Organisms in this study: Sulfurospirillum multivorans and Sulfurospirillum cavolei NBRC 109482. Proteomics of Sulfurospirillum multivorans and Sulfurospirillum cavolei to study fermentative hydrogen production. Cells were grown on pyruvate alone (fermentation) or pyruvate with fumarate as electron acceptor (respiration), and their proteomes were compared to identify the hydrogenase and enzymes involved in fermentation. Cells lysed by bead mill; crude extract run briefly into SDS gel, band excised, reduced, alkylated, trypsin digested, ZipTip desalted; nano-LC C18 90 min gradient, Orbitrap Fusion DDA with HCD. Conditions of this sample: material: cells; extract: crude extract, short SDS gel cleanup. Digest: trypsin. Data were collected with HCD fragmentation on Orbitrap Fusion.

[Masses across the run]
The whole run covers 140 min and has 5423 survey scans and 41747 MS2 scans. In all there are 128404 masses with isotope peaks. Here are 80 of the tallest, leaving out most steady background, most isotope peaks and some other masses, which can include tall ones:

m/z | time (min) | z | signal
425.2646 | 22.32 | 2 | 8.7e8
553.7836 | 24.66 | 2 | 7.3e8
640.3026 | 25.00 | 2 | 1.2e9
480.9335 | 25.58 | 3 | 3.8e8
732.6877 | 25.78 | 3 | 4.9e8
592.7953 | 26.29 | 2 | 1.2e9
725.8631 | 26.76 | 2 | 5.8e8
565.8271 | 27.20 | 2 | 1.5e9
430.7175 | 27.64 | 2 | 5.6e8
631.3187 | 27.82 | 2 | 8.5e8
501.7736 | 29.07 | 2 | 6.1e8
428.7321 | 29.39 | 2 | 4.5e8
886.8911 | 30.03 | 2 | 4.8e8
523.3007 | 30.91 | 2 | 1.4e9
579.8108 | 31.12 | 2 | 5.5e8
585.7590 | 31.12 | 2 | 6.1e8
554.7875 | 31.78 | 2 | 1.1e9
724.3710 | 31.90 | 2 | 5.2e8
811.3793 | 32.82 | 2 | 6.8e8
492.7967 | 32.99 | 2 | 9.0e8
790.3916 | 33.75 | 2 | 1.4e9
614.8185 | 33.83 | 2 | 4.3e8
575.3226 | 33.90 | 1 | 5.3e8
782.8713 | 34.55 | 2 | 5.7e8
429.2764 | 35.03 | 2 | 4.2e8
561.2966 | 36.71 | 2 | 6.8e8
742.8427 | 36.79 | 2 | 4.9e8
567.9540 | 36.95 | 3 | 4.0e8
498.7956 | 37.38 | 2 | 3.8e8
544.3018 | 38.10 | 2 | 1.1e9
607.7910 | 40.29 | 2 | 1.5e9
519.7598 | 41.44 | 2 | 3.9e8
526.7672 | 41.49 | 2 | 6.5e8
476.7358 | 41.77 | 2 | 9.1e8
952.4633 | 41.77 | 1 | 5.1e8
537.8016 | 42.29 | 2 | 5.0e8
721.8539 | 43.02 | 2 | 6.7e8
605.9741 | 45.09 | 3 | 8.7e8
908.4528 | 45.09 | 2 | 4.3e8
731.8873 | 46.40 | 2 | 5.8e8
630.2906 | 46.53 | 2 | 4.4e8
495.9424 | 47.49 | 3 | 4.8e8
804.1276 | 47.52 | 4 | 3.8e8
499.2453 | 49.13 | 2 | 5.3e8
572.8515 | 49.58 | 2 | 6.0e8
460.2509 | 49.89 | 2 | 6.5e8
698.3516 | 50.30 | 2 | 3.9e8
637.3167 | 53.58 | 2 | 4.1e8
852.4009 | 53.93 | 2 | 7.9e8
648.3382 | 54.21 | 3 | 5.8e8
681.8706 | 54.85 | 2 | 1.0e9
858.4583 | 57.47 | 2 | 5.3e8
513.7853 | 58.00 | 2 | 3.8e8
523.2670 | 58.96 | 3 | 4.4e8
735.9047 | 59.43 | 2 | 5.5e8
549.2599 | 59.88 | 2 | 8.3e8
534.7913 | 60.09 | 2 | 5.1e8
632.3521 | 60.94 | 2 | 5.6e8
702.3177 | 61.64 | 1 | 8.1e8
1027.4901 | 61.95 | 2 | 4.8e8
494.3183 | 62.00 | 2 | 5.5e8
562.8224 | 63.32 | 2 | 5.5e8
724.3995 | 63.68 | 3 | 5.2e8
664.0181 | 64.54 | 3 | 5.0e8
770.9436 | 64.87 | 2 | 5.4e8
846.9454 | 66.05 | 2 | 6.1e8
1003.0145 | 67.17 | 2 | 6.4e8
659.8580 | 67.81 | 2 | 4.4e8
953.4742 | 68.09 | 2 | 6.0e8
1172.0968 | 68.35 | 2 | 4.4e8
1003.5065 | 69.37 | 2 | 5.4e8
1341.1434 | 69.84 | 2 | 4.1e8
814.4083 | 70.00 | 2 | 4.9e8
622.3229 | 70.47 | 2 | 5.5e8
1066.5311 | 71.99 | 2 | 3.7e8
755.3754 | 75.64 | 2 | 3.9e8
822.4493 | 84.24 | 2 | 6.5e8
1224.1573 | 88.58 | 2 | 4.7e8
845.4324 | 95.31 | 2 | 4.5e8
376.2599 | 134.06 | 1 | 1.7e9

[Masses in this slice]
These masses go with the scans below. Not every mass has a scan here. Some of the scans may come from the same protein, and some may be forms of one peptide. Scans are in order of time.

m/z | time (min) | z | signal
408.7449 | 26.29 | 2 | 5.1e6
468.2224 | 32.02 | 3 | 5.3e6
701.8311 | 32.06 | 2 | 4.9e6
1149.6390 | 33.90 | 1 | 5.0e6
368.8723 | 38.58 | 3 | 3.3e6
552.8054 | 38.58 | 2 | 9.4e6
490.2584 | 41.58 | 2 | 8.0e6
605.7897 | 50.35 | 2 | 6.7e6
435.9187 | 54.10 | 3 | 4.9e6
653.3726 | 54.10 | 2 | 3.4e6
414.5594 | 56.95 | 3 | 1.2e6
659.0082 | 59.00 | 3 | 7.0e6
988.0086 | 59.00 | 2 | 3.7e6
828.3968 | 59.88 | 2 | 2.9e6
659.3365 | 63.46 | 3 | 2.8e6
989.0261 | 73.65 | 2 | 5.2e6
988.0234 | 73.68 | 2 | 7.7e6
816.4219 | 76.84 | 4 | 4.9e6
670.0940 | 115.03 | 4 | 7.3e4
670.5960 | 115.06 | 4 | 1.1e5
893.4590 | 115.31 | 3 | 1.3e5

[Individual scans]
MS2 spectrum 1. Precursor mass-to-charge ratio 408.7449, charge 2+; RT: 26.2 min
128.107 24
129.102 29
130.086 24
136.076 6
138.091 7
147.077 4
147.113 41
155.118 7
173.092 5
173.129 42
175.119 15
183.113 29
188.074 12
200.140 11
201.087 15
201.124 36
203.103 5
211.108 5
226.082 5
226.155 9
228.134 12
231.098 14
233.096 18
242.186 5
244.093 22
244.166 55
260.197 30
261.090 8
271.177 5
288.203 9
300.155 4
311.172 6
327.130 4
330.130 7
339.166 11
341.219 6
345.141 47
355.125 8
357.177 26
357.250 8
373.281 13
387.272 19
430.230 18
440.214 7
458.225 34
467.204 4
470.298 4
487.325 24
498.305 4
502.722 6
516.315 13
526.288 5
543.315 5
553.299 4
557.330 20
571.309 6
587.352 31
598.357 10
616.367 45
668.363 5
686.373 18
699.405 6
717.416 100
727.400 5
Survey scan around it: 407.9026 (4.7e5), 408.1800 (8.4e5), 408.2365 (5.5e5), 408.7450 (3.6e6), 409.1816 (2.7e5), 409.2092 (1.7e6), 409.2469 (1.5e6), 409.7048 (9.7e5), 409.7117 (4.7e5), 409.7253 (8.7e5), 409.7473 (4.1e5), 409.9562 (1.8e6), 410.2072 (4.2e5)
Top hit: VTENLLK
Match confidence: very high
Labelled peaks:
- 129.10: y1-H2O
- 130.09: y1-NH3
- 147.11: y1
- 173.13: a2
- 183.11: b2-H2O
- 200.14: int NL-CO
- 201.12: b2
- 203.10: int TE-CO
- 226.08: int EN-H2O
- 228.13: int NL
- 231.10: int TE
- 242.19: y2-H2O
- 244.09: int EN
- 244.17: y4²⁺
- 260.20: y2
- 327.13: int TEN-H2O
- 339.17: int ENL-H2O
- 341.22: int NLL
- 345.14: int TEN
- 357.18: int ENL
- 373.28: y3
- 458.23: int TENL
- 470.30: y4-NH3
- 487.33: y4
- 598.36: y5-H2O
- 616.37: y5
- 699.41: y6-H2O
- 717.42: y6

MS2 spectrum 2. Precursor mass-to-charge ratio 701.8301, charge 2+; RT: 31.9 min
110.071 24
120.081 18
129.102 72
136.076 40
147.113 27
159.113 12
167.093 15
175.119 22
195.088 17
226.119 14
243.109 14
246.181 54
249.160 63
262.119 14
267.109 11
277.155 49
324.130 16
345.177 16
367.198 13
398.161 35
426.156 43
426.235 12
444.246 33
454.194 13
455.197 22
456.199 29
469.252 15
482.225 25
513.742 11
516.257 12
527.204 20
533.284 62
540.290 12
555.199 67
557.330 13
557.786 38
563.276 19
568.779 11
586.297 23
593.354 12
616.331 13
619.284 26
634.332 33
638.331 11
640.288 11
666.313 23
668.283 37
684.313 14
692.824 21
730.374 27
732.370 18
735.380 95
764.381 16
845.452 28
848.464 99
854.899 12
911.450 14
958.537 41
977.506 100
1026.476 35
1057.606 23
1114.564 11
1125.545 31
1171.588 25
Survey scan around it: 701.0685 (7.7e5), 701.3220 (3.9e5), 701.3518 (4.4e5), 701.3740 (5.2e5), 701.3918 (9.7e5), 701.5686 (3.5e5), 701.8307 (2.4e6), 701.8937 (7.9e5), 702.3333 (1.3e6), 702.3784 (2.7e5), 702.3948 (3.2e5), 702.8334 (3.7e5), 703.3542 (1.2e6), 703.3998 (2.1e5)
Top hit: AC[Carbamidomethyl]GHEITTPFNR
Match confidence: very high
Labelled peaks:
- 110.07: imm(H)
- 120.08: imm(F)
- 167.09: int GH-CO
- 175.12: y1
- 195.09: int GH
- 262.12: int FN
- 267.11: int HE
- 324.13: int GHE
- 398.16: a4
- 426.16: b4
- 516.26: y4-NH3
- 527.20: a5
- 533.28: y4
- 555.20: b5
- 557.79: y9²⁺
- 586.30: y10²⁺
- 634.33: y5
- 640.29: a6
- 666.31: y11²⁺
- 668.28: b6
- 692.82: parent-H2O²⁺
- 735.38: y6
- 848.46: y7
- 977.51: y8
- 1114.56: y9
- 1171.59: y10

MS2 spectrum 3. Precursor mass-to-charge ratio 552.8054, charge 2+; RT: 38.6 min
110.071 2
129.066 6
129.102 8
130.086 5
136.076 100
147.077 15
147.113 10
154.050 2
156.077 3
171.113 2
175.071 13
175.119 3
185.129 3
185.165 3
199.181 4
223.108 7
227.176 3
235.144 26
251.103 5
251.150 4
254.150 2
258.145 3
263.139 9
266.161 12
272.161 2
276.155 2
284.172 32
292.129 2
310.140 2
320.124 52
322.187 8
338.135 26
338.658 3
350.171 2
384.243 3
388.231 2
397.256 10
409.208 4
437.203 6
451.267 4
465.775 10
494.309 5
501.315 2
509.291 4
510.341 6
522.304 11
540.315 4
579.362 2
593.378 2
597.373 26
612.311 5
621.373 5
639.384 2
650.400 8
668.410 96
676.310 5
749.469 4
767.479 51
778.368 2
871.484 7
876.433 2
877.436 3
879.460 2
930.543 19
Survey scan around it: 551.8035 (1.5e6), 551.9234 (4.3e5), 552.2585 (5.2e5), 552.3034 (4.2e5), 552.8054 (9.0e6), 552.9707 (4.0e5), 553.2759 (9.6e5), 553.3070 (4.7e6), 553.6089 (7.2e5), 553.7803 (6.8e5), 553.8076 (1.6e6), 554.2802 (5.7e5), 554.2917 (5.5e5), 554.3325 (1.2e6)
Top hit: SSYVASLLHK
Match confidence: very high
Labelled peaks:
- 110.07: imm(H)
- 129.10: y1-H2O
- 130.09: y1-NH3
- 136.08: imm(Y)
- 147.08: a2
- 147.11: y1
- 171.11: int VA
- 175.07: b2
- 199.18: int LL-CO
- 223.11: int SY-CO
- 227.18: int LL
- 235.14: int YV-CO
- 251.10: int SY
- 251.15: int LH
- 254.15: int ASL-H2O
- 258.15: int VAS
- 263.14: int YV
- 266.16: y2-H2O
- 272.16: int ASL
- 284.17: y2
- 310.14: a3
- 320.12: b3-H2O
- 338.14: b3
- 350.17: int SYV
- 384.24: y7²⁺
- 397.26: y3
- 409.21: a4
- 437.20: b4
- 451.27: int SLLH
- 465.78: y8²⁺
- 509.29: y9²⁺
- 510.34: y4
- 579.36: y5-H2O
- 597.37: y5
- 650.40: y6-H2O
- 668.41: y6
- 749.47: y7-H2O
- 767.48: y7
- 930.54: y8

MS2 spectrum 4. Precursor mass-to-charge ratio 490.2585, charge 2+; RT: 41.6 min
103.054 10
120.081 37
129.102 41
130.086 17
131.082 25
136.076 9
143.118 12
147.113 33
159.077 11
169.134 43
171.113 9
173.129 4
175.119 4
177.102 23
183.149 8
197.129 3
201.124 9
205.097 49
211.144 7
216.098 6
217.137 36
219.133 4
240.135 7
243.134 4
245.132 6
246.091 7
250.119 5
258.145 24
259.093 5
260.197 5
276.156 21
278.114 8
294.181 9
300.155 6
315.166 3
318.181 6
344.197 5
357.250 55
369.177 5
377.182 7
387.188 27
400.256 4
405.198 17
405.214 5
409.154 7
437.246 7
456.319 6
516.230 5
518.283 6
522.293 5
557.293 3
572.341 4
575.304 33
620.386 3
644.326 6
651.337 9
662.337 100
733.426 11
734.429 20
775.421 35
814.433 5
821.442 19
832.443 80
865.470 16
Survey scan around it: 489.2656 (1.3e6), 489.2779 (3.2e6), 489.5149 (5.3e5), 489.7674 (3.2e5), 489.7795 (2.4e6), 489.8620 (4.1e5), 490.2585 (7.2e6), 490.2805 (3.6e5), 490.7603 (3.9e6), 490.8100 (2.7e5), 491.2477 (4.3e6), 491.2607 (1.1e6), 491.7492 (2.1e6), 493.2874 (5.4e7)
Top hit: FGLSGIEEK
Match confidence: very high
Labelled peaks:
- 120.08: imm(F)
- 129.10: y1-H2O
- 130.09: y1-NH3
- 143.12: int GL-CO
- 147.11: y1
- 171.11: int GL
- 173.13: int LS-CO
- 177.10: a2
- 201.12: int LS
- 205.10: b2
- 243.13: int IE
- 258.15: y2-H2O
- 259.09: int EE
- 276.16: y2
- 300.16: int GIE
- 315.17: int GLSG
- 318.18: b3
- 387.19: y3-H2O
- 405.20: y3
- 405.21: b4
- 518.28: y4
- 557.29: y5-H2O
- 575.30: y5
- 644.33: y6-H2O
- 662.34: y6
- 775.42: y7
- 814.43: y8-H2O
- 832.44: y8

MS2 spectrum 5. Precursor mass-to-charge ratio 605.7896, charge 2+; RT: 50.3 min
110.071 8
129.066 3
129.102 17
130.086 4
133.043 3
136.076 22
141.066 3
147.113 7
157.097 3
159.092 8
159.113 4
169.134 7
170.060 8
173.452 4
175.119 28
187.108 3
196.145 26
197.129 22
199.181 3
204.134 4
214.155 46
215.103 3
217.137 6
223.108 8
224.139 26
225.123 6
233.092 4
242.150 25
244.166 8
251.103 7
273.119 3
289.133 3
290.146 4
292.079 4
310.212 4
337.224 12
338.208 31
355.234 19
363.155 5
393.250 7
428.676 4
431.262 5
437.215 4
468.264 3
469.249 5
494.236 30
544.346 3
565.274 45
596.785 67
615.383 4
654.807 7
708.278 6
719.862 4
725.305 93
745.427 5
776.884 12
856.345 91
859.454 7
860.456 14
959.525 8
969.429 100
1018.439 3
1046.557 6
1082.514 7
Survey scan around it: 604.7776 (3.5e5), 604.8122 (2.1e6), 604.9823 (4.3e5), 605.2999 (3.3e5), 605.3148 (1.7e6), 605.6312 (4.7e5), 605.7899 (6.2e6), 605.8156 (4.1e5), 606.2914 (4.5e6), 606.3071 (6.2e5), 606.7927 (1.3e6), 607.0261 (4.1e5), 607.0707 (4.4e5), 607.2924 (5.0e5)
Top hit: QLLMC[Carbamidomethyl]AGFDR
Match confidence: very high
Labelled peaks:
- 129.07: int AG
- 133.04: imm(C(cam))
- 175.12: y1
- 214.16: a2
- 224.14: b2-H2O
- 225.12: b2-NH3
- 242.15: b2
- 273.12: y2-NH3
- 290.15: y2
- 292.08: int MC[Carbamidomethyl]
- 337.22: b3-H2O
- 338.21: b3-NH3
- 355.23: b3
- 363.16: y6²⁺
- 428.68: y7²⁺
- 437.22: y3
- 468.26: b4-H2O
- 469.25: b4-NH3
- 494.24: y4
- 565.27: y5
- 596.79: parent-H2O²⁺
- 708.28: y6-NH3
- 725.31: y6
- 856.35: y7
- 969.43: y8
- 1082.51: y9
Likely co-fragmented peptide: YSVDEALGNIK [z=2] - y1 147.11, b2 251.10, y4 431.26, y5 544.35, y6 615.38, y8 859.45

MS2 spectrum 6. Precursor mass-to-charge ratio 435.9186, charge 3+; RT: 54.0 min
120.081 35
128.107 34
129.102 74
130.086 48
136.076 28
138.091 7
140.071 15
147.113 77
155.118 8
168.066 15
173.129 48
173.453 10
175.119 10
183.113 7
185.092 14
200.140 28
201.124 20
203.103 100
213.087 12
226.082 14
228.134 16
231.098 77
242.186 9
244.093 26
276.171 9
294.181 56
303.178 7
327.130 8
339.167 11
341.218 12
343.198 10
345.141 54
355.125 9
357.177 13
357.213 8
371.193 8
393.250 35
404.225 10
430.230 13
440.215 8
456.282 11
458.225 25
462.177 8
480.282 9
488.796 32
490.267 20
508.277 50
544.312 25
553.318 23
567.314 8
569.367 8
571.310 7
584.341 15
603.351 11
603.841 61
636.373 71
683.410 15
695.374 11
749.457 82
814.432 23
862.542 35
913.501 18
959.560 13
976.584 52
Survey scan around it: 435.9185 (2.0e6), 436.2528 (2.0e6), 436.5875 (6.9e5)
Against scan 1, this peptide measures about 489.26 Da heavier. Recurring here: scan 1's b2 and y1. Moved by the same mass, divided by the ion's charge: scan 1's y2 to 749.46 (y6 here), y3 to 862.54 (y7 here), y4 to 976.58 (y8 here), y4²⁺ to 488.80 (y8²⁺ here).
Top hit: VTENLLKDVFK
Match confidence: very high
Labelled peaks:
- 120.08: imm(F)
- 129.10: y1-H2O
- 130.09: y1-NH3
- 147.11: y1
- 173.13: a2
- 183.11: b2-H2O
- 200.14: int NL-CO
- 201.12: b2
- 203.10: int TE-CO
- 213.09: int TE-H2O
- 226.08: int EN-H2O
- 228.13: int NL
- 231.10: int TE
- 242.19: int LK
- 244.09: int EN
- 276.17: y2-H2O
- 294.18: y2
- 327.13: int TEN-H2O
- 339.17: int ENL-H2O
- 341.22: int NLL
- 343.20: int KDV
- 345.14: int TEN
- 357.18: int ENL
- 357.21: int LKD
- 393.25: y3
- 456.28: int LKDV
- 458.23: int TENL
- 480.28: y8-NH3²⁺
- 488.80: y8²⁺
- 490.27: y4-H2O
- 508.28: y4
- 544.31: y9-H2O²⁺
- 553.32: y9²⁺
- 603.84: y10²⁺
- 636.37: y5
- 749.46: y6
- 862.54: y7
- 913.50: b8
- 959.56: y8-NH3
- 976.58: y8

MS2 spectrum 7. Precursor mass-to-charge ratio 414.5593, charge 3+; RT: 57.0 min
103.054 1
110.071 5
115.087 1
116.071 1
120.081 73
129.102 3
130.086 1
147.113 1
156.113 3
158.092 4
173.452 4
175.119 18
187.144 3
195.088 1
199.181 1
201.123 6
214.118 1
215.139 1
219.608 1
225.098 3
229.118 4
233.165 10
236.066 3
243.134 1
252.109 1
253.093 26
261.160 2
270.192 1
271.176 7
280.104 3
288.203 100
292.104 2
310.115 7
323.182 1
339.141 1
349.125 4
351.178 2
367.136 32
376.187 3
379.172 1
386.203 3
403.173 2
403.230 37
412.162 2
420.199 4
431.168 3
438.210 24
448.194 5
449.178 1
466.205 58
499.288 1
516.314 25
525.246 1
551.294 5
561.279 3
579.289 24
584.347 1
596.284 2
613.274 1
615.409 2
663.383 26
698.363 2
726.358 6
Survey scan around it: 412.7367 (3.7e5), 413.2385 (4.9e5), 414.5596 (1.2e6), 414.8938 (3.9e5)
Top hit: DHGGVIFIDLR
Match confidence: very high
Labelled peaks:
- 110.07: imm(H)
- 120.08: imm(F)
- 158.09: y1-NH3
- 175.12: y1
- 195.09: int HG
- 201.12: int ID-CO
- 214.12: int GGV
- 225.10: a2
- 229.12: int ID
- 233.17: int IF-CO
- 252.11: int HGG
- 253.09: b2
- 261.16: int IF
- 270.19: y2-H2O
- 271.18: y2-NH3
- 288.20: y2
- 292.10: b3-H2O
- 310.12: b3
- 339.14: a4
- 349.13: b4-H2O
- 351.18: int HGGV
- 367.14: b4
- 376.19: int FID
- 386.20: y3-NH3
- 403.23: y3
- 438.21: a5
- 448.19: b5-H2O
- 466.21: b5
- 499.29: y4-NH3
- 516.31: y4
- 551.29: a6
- 561.28: b6-H2O
- 579.29: b6
- 663.38: y5
- 698.36: a7
- 726.36: b7

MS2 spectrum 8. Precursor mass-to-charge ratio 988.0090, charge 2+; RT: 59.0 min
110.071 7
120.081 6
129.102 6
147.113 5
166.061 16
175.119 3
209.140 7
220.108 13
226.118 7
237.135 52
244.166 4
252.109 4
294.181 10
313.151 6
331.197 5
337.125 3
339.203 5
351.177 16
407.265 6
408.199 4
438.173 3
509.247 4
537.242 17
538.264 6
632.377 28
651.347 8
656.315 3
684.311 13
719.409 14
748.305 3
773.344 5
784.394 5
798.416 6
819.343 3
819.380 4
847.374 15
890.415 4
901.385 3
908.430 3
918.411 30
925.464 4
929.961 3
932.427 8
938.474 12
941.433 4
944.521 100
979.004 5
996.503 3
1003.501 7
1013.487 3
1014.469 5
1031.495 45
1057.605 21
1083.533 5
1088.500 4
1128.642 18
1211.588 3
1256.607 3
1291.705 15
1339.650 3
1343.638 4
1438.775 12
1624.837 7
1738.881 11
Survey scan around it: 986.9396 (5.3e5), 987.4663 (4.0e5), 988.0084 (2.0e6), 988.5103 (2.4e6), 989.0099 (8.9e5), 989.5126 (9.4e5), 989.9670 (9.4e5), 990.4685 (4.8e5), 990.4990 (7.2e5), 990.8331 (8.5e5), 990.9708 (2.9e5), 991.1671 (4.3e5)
Top hit: VHNGEFYALPQSPQLFK
Match confidence: very high
Labelled peaks:
- 110.07: imm(H)
- 120.08: imm(F)
- 129.10: y1-H2O
- 147.11: y1
- 209.14: a2
- 226.12: int PQ
- 237.14: b2
- 252.11: int HN
- 294.18: y2
- 313.15: int PQS
- 339.20: int LPQ
- 351.18: b3
- 407.27: y3
- 408.20: b4
- 438.17: int HNGE
- 509.25: a5
- 537.24: b5
- 538.26: int PQSPQ
- 632.38: y5
- 651.35: int PQSPQL
- 656.32: a6
- 684.31: b6
- 719.41: y6
- 819.38: a7
- 847.37: b7
- 890.42: a8
- 901.39: b8-NH3
- 918.41: b8
- 929.96: y16-NH3²⁺
- 938.47: y16²⁺
- 944.52: y8
- 979.00: parent-H2O²⁺
- 1003.50: a9
- 1013.49: b9-H2O
- 1014.47: b9-NH3
- 1031.50: b9
- 1057.61: y9
- 1128.64: y10
- 1256.61: b11
- 1291.71: y11
- 1343.64: b12
- 1438.78: y12
- 1624.84: y14
- 1738.88: y15

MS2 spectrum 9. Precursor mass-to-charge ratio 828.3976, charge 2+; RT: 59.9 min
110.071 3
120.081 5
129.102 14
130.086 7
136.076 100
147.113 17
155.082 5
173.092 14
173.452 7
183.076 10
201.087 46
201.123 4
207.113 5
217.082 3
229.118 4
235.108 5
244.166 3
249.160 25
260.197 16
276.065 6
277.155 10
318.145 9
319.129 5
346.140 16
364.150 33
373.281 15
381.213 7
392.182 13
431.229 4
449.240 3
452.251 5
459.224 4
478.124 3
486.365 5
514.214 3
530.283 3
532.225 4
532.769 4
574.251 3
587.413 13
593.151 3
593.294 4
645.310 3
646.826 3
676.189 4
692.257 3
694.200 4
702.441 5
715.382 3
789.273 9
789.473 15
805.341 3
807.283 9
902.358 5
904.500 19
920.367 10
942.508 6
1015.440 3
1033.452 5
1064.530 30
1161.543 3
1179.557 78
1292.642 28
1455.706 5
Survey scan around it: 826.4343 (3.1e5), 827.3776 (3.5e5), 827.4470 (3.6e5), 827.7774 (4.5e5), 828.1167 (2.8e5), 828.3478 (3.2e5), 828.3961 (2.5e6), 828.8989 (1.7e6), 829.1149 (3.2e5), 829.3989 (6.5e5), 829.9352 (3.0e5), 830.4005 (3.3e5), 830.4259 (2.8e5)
Top hit: EAYLDC[Carbamidomethyl]DSDTLLLK
Match confidence: very high
Labelled peaks:
- 129.10: y1-H2O
- 130.09: y1-NH3
- 136.08: imm(Y)
- 147.11: y1
- 173.09: a2
- 183.08: b2-H2O
- 201.09: b2
- 201.12: int LD-CO
- 207.11: int AY-CO
- 217.08: int DT
- 229.12: int LD
- 235.11: int AY
- 249.16: int YL-CO
- 260.20: y2
- 276.07: int DC[Carbamidomethyl]
- 277.16: int YL
- 346.14: b3-H2O
- 364.15: b3
- 373.28: y3
- 392.18: int YLD
- 459.22: b4-H2O
- 478.12: int DC[Carbamidomethyl]DS
- 486.37: y4
- 532.77: y9²⁺
- 574.25: b5-H2O
- 587.41: y5
- 646.83: y11²⁺
- 702.44: y6
- 789.47: y7
- 904.50: y8
- 1064.53: y9
- 1161.54: y10-H2O
- 1179.56: y10
- 1292.64: y11
- 1455.71: y12

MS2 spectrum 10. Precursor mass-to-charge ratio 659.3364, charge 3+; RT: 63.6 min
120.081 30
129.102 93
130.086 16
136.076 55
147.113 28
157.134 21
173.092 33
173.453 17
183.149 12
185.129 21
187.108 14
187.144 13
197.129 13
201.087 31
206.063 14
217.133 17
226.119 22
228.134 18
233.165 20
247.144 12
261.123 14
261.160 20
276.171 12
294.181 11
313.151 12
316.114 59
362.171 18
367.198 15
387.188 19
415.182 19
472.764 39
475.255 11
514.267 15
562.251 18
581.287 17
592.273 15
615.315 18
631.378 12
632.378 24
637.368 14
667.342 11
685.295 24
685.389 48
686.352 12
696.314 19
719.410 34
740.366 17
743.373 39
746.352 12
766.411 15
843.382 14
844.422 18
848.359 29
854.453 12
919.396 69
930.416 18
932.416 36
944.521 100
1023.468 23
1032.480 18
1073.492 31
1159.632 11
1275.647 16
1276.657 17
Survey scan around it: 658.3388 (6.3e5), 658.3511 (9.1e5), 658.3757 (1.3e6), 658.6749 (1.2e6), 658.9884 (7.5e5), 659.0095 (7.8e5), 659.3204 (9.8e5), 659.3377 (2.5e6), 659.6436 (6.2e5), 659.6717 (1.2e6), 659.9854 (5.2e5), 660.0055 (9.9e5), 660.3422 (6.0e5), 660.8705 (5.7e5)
Relative to scan 8, the neutral mass is about 0.98 Da heavier. Shared peaks include that scan's y1, y2, y5, y6 and y8. Moved by the same mass: that scan's b6 to 685.30, b7 to 848.36, b8 to 919.40, b9 to 1032.48.
Top hit: VHN[Deamidated]GEFYALPQSPQLFK
Match confidence: high
Labelled peaks:
- 120.08: imm(F)
- 129.10: y1-H2O
- 130.09: y1-NH3
- 136.08: imm(Y)
- 147.11: y1
- 276.17: y2-H2O
- 294.18: y2
- 313.15: int PQS
- 472.76: y8²⁺
- 632.38: y5
- 685.30: b6
- 719.41: y6
- 848.36: b7
- 919.40: b8
- 944.52: y8
- 1032.48: b9

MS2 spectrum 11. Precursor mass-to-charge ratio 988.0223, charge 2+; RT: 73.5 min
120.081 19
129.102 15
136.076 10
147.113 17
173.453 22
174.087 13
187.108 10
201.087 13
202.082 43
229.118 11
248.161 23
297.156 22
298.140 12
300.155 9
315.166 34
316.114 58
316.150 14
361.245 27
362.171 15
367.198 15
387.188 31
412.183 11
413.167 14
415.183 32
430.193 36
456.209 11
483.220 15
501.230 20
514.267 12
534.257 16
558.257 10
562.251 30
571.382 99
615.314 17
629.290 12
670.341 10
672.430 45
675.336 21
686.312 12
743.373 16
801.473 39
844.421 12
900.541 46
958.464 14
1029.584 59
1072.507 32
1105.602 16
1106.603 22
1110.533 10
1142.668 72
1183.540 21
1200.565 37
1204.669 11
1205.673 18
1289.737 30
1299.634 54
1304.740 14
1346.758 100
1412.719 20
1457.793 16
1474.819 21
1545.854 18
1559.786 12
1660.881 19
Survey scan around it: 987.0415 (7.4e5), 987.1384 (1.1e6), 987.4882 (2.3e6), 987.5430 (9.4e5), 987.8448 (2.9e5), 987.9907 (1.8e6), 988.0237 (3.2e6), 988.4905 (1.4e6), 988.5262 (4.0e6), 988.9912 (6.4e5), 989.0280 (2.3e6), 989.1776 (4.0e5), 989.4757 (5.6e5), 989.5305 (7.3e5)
Top hit: NSLDAQGFLEVETPILTK
Match confidence: very high
Labelled peaks:
- 120.08: imm(F)
- 129.10: y1-H2O
- 147.11: y1
- 174.09: a2
- 202.08: b2
- 229.12: int LD
- 248.16: y2
- 297.16: b3-H2O
- 298.14: b3-NH3
- 300.16: int LDA
- 315.17: b3
- 316.15: int SLD
- 361.25: y3
- 387.19: int SLDA
- 412.18: b4-H2O
- 413.17: b4-NH3
- 430.19: b4
- 483.22: b5-H2O
- 501.23: b5
- 571.38: y5
- 629.29: b6
- 672.43: y6
- 686.31: b7
- 801.47: y7
- 900.54: y8
- 1029.58: y9
- 1142.67: y10
- 1289.74: y11
- 1346.76: y12
- 1457.79: y13-NH3
- 1474.82: y13
- 1545.85: y14
- 1660.88: y15
Likely co-fragmented peptide: AEDVFIVQNNTGATFGYK [z=2] - b2 201.09, b3 316.11, y3 367.20, b4 415.18, y4 514.27, b5 562.25, y5 615.31, b6 675.34, y7 743.37, y8 844.42, y9 958.46, y10 1072.51, y11 1200.57, y12 1299.63, y13 1412.72, y14 1559.79

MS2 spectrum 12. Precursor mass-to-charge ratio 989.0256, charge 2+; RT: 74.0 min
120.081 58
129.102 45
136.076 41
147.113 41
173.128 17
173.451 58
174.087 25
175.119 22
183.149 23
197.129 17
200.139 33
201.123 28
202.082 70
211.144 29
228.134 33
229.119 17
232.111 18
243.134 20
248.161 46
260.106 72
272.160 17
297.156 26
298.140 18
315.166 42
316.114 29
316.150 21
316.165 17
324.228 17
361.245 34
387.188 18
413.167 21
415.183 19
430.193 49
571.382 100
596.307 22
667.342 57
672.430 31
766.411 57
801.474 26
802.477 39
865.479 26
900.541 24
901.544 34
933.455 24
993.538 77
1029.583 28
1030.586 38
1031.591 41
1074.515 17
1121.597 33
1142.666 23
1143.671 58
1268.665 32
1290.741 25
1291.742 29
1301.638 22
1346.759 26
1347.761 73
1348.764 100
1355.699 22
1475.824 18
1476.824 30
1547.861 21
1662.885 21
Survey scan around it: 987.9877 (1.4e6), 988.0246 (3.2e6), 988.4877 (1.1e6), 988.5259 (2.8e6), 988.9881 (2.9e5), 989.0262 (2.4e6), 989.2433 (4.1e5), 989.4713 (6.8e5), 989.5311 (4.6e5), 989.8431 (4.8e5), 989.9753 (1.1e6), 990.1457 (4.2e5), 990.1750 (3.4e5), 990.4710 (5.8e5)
Top hit: NSLDAQGFLEVETPILTK with an M+2 precursor
Match confidence: very high
Labelled peaks:
- 120.08: imm(F)
- 129.10: y1-H2O
- 147.11: y1
- 174.09: a2
- 202.08: b2
- 248.16: y2
- 297.16: b3-H2O
- 298.14: b3-NH3
- 315.17: b3
- 316.15: int SLD
- 324.23: int PIL
- 361.25: y3
- 387.19: int SLDA
- 413.17: b4-NH3
- 430.19: b4
- 571.38: y5
- 672.43: y6
- 801.47: y7
- 802.48: y7 M+1
- 900.54: y8
- 901.54: y8 M+1
- 1029.58: y9
- 1030.59: y9 M+1
- 1031.59: y9 M+2
- 1142.67: y10
- 1143.67: y10 M+1
- 1346.76: y12
- 1347.76: y12 M+1
- 1348.76: y12 M+2

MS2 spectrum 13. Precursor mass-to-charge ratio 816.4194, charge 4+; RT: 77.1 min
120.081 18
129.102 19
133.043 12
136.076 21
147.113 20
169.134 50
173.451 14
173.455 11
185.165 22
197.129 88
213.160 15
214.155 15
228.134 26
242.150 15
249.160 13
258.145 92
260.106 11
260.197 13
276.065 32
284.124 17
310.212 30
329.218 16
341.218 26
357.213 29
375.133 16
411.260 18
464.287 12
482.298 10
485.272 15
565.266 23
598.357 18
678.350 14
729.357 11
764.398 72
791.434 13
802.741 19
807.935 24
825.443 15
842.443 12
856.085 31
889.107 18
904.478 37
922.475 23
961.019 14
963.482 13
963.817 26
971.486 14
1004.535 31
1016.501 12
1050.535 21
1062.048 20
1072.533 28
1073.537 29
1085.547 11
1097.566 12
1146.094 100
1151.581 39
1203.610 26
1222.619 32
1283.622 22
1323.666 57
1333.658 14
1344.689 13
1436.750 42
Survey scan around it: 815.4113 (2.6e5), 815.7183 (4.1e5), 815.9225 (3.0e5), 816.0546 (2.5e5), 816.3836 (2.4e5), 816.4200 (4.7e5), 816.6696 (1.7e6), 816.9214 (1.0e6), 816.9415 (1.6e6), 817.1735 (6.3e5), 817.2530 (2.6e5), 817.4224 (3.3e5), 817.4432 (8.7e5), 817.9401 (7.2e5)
Top hit: SGLVQLVC[Carbamidomethyl]DPADSISAHDLAAHVRDEFVLK
Match confidence: very high
Labelled peaks:
- 120.08: imm(F)
- 129.10: y1-H2O
- 133.04: imm(C(cam))
- 147.11: y1
- 258.15: b3
- 260.20: y2
- 284.12: int DPA
- 329.22: a4
- 341.22: int LVQ
- 357.21: b4
- 375.13: int VC[Carbamidomethyl]D
- 485.27: b5
- 598.36: b6
- 764.40: y21³⁺
- 802.74: y22³⁺
- 825.44: y14²⁺
- 856.09: y23³⁺
- 889.11: y24³⁺
- 904.48: y16²⁺
- 961.02: y17²⁺
- 1004.54: y18²⁺
- 1016.50: b20-H2O²⁺
- 1062.05: y19²⁺
- 1097.57: y20²⁺
- 1146.09: y21²⁺
- 1203.61: y22²⁺
- 1283.62: y23²⁺
Likely co-fragmented peptide: STVGTITEIYDYLR [z=2] - y5 729.36, y6 842.44, y7 971.49, y8 1072.53

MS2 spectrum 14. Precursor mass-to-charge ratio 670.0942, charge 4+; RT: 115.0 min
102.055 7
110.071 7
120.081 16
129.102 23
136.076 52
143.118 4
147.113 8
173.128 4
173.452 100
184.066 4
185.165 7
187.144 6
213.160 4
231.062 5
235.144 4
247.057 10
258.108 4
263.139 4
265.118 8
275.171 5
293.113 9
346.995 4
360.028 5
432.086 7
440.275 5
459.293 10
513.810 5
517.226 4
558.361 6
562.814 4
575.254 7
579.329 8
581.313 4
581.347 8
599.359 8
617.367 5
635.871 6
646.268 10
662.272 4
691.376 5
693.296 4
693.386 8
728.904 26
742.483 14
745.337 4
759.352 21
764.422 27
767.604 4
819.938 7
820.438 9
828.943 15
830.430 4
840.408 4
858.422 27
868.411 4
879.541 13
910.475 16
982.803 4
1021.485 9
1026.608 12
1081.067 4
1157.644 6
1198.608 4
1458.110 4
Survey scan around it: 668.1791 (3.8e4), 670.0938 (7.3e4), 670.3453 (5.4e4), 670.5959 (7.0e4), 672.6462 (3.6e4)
Top hit: DGESKEIVYEAADLMFHALVALGAK
Match confidence: very high
Labelled peaks:
- 102.06: imm(E)
- 110.07: imm(H)
- 120.08: imm(F)
- 129.10: y1-H2O
- 136.08: imm(Y)
- 147.11: y1
- 185.17: int IV-CO
- 213.16: int IV
- 235.14: int VY-CO
- 258.11: int AAD
- 263.14: int VY
- 265.12: int YE-CO
- 275.17: y3
- 293.11: int YE
- 440.28: y9²⁺
- 459.29: y5
- 513.81: y10²⁺
- 517.23: b5
- 558.36: y6
- 579.33: y11²⁺
- 635.87: y12²⁺
- 646.27: b6
- 693.39: y13²⁺
- 728.90: y14²⁺
- 742.48: y8
- 759.35: b7
- 764.42: y15²⁺
- 819.94: y16-H2O²⁺
- 820.44: y16-H2O²⁺ M+1
- 828.94: y16²⁺
- 830.43: a8
- 840.41: b8-H2O
- 858.42: b8
- 879.54: y9
- 910.48: y17²⁺
- 1021.49: b9
- 1026.61: y10
- 1081.07: y20²⁺
- 1157.64: y11

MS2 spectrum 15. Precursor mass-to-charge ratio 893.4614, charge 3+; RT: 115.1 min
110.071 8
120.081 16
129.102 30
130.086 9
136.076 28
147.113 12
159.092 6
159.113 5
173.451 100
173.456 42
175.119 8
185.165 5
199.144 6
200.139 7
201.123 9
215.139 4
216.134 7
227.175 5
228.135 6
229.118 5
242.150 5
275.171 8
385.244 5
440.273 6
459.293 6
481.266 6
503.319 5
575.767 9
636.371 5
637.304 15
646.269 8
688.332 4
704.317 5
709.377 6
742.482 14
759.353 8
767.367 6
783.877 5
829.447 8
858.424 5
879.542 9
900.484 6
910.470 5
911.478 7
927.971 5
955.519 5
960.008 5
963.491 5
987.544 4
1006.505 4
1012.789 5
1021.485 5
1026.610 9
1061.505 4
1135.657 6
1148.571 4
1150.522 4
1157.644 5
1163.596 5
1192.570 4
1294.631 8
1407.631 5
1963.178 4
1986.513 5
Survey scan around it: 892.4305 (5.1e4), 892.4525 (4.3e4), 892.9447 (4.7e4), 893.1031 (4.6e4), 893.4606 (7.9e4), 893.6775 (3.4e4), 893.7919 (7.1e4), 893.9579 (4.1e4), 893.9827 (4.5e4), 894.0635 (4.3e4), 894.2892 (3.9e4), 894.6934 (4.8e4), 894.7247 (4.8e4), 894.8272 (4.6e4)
Top hit: DGESKEIVYEAADLMFHALVALGAK with an M+1 precursor
Match confidence: very high
Labelled peaks:
- 110.07: imm(H)
- 120.08: imm(F)
- 129.10: y1-H2O
- 130.09: y1-NH3
- 136.08: imm(Y)
- 147.11: y1
- 200.14: y2-H2O
- 201.12: y2-NH3
- 242.15: int ALG
- 275.17: y3
- 440.27: y9²⁺
- 459.29: y5
- 575.77: b10²⁺
- 646.27: b6
- 704.32: b13²⁺
- 742.48: y8
- 759.35: b7
- 858.42: b8
- 879.54: y9
- 910.47: y17²⁺
- 960.01: y18²⁺
- 1021.49: b9
- 1026.61: y10
- 1150.52: b10
- 1157.64: y11
- 1407.63: b13

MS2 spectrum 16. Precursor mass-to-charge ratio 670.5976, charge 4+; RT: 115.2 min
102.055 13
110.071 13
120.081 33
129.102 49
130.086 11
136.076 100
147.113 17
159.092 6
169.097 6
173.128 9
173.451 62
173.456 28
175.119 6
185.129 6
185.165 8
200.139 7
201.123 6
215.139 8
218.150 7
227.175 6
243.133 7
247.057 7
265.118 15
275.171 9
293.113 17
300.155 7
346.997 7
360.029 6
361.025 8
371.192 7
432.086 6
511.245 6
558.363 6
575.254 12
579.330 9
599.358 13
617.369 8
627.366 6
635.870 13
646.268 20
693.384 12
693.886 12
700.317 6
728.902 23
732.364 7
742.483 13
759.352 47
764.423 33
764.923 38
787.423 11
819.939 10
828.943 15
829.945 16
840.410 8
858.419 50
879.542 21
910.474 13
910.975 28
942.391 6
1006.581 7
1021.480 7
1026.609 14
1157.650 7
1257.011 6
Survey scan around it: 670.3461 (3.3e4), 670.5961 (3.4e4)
Top hit: DGESKEIVYEAADLMFHALVALGAK with an M+2 precursor
Match confidence: very high
Labelled peaks:
- 102.06: imm(E)
- 110.07: imm(H)
- 120.08: imm(F)
- 129.10: y1-H2O
- 130.09: y1-NH3
- 136.08: imm(Y)
- 147.11: y1
- 185.13: int AL
- 200.14: y2-H2O
- 201.12: y2-NH3
- 215.14: int EI-CO
- 218.15: y2
- 243.13: int EI
- 265.12: int YE-CO
- 275.17: y3
- 293.11: int YE
- 300.16: int ADL
- 371.19: int AADL
- 511.25: b9²⁺
- 558.36: y6
- 579.33: y11²⁺
- 635.87: y12²⁺
- 646.27: b6
- 693.38: y13²⁺
- 693.89: y13²⁺ M+1
- 728.90: y14²⁺
- 742.48: y8
- 759.35: b7
- 764.42: y15²⁺
- 764.92: y15²⁺ M+1
- 819.94: y16-H2O²⁺
- 828.94: y16²⁺
- 840.41: b8-H2O
- 858.42: b8
- 879.54: y9
- 910.47: y17²⁺
- 910.98: y17²⁺ M+1
- 1021.48: b9
- 1026.61: y10
- 1157.65: y11

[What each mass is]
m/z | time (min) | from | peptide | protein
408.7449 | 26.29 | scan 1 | VTENLLK | aspS
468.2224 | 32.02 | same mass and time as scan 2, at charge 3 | AC[Carbamidomethyl]GHEITTPFNR | aspS
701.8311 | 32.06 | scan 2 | AC[Carbamidomethyl]GHEITTPFNR | aspS
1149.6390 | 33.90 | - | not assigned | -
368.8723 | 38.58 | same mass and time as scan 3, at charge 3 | SSYVASLLHK | hisI
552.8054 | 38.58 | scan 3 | SSYVASLLHK | hisI
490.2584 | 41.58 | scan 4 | FGLSGIEEK | hisI
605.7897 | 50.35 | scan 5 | QLLMC[Carbamidomethyl]AGFDR | aspS
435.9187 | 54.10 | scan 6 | VTENLLKDVFK | aspS
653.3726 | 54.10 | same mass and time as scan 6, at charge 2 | VTENLLKDVFK | aspS
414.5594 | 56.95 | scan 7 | DHGGVIFIDLR | aspS
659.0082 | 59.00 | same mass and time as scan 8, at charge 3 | VHNGEFYALPQSPQLFK | aspS
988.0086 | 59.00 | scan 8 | VHNGEFYALPQSPQLFK | aspS
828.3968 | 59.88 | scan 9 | EAYLDC[Carbamidomethyl]DSDTLLLK | hisI
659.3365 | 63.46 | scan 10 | VHN[Deamidated]GEFYALPQSPQLFK | aspS
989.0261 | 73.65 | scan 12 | NSLDAQGFLEVETPILTK with an M+2 precursor | aspS
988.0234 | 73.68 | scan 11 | NSLDAQGFLEVETPILTK | aspS
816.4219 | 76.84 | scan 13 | SGLVQLVC[Carbamidomethyl]DPADSISAHDLAAHVRDEFVLK | aspS
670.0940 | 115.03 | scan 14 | DGESKEIVYEAADLMFHALVALGAK | hisI
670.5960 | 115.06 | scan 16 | DGESKEIVYEAADLMFHALVALGAK with an M+2 precursor | hisI
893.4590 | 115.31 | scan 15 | DGESKEIVYEAADLMFHALVALGAK with an M+1 precursor | hisI

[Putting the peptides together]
- Scans 1, 2, 5, 6, 7, 8, 10, 11, 12 and 13: 8 peptides of Aspartate--tRNA(Asp/Asn) ligase (aspS, A0AA86AJZ6). These scans cover residues 29-39, 42-71, 152-169, 184-210 and 249-271 of its 582 residues.
- Scans 3, 4, 9, 14, 15 and 16: 4 peptides of Histidine biosynthesis bifunctional protein HisIE (hisI, A0AA86AJ61). These scans cover residues 74-87, 143-152, 174-198 and 213-221 of its 227 residues.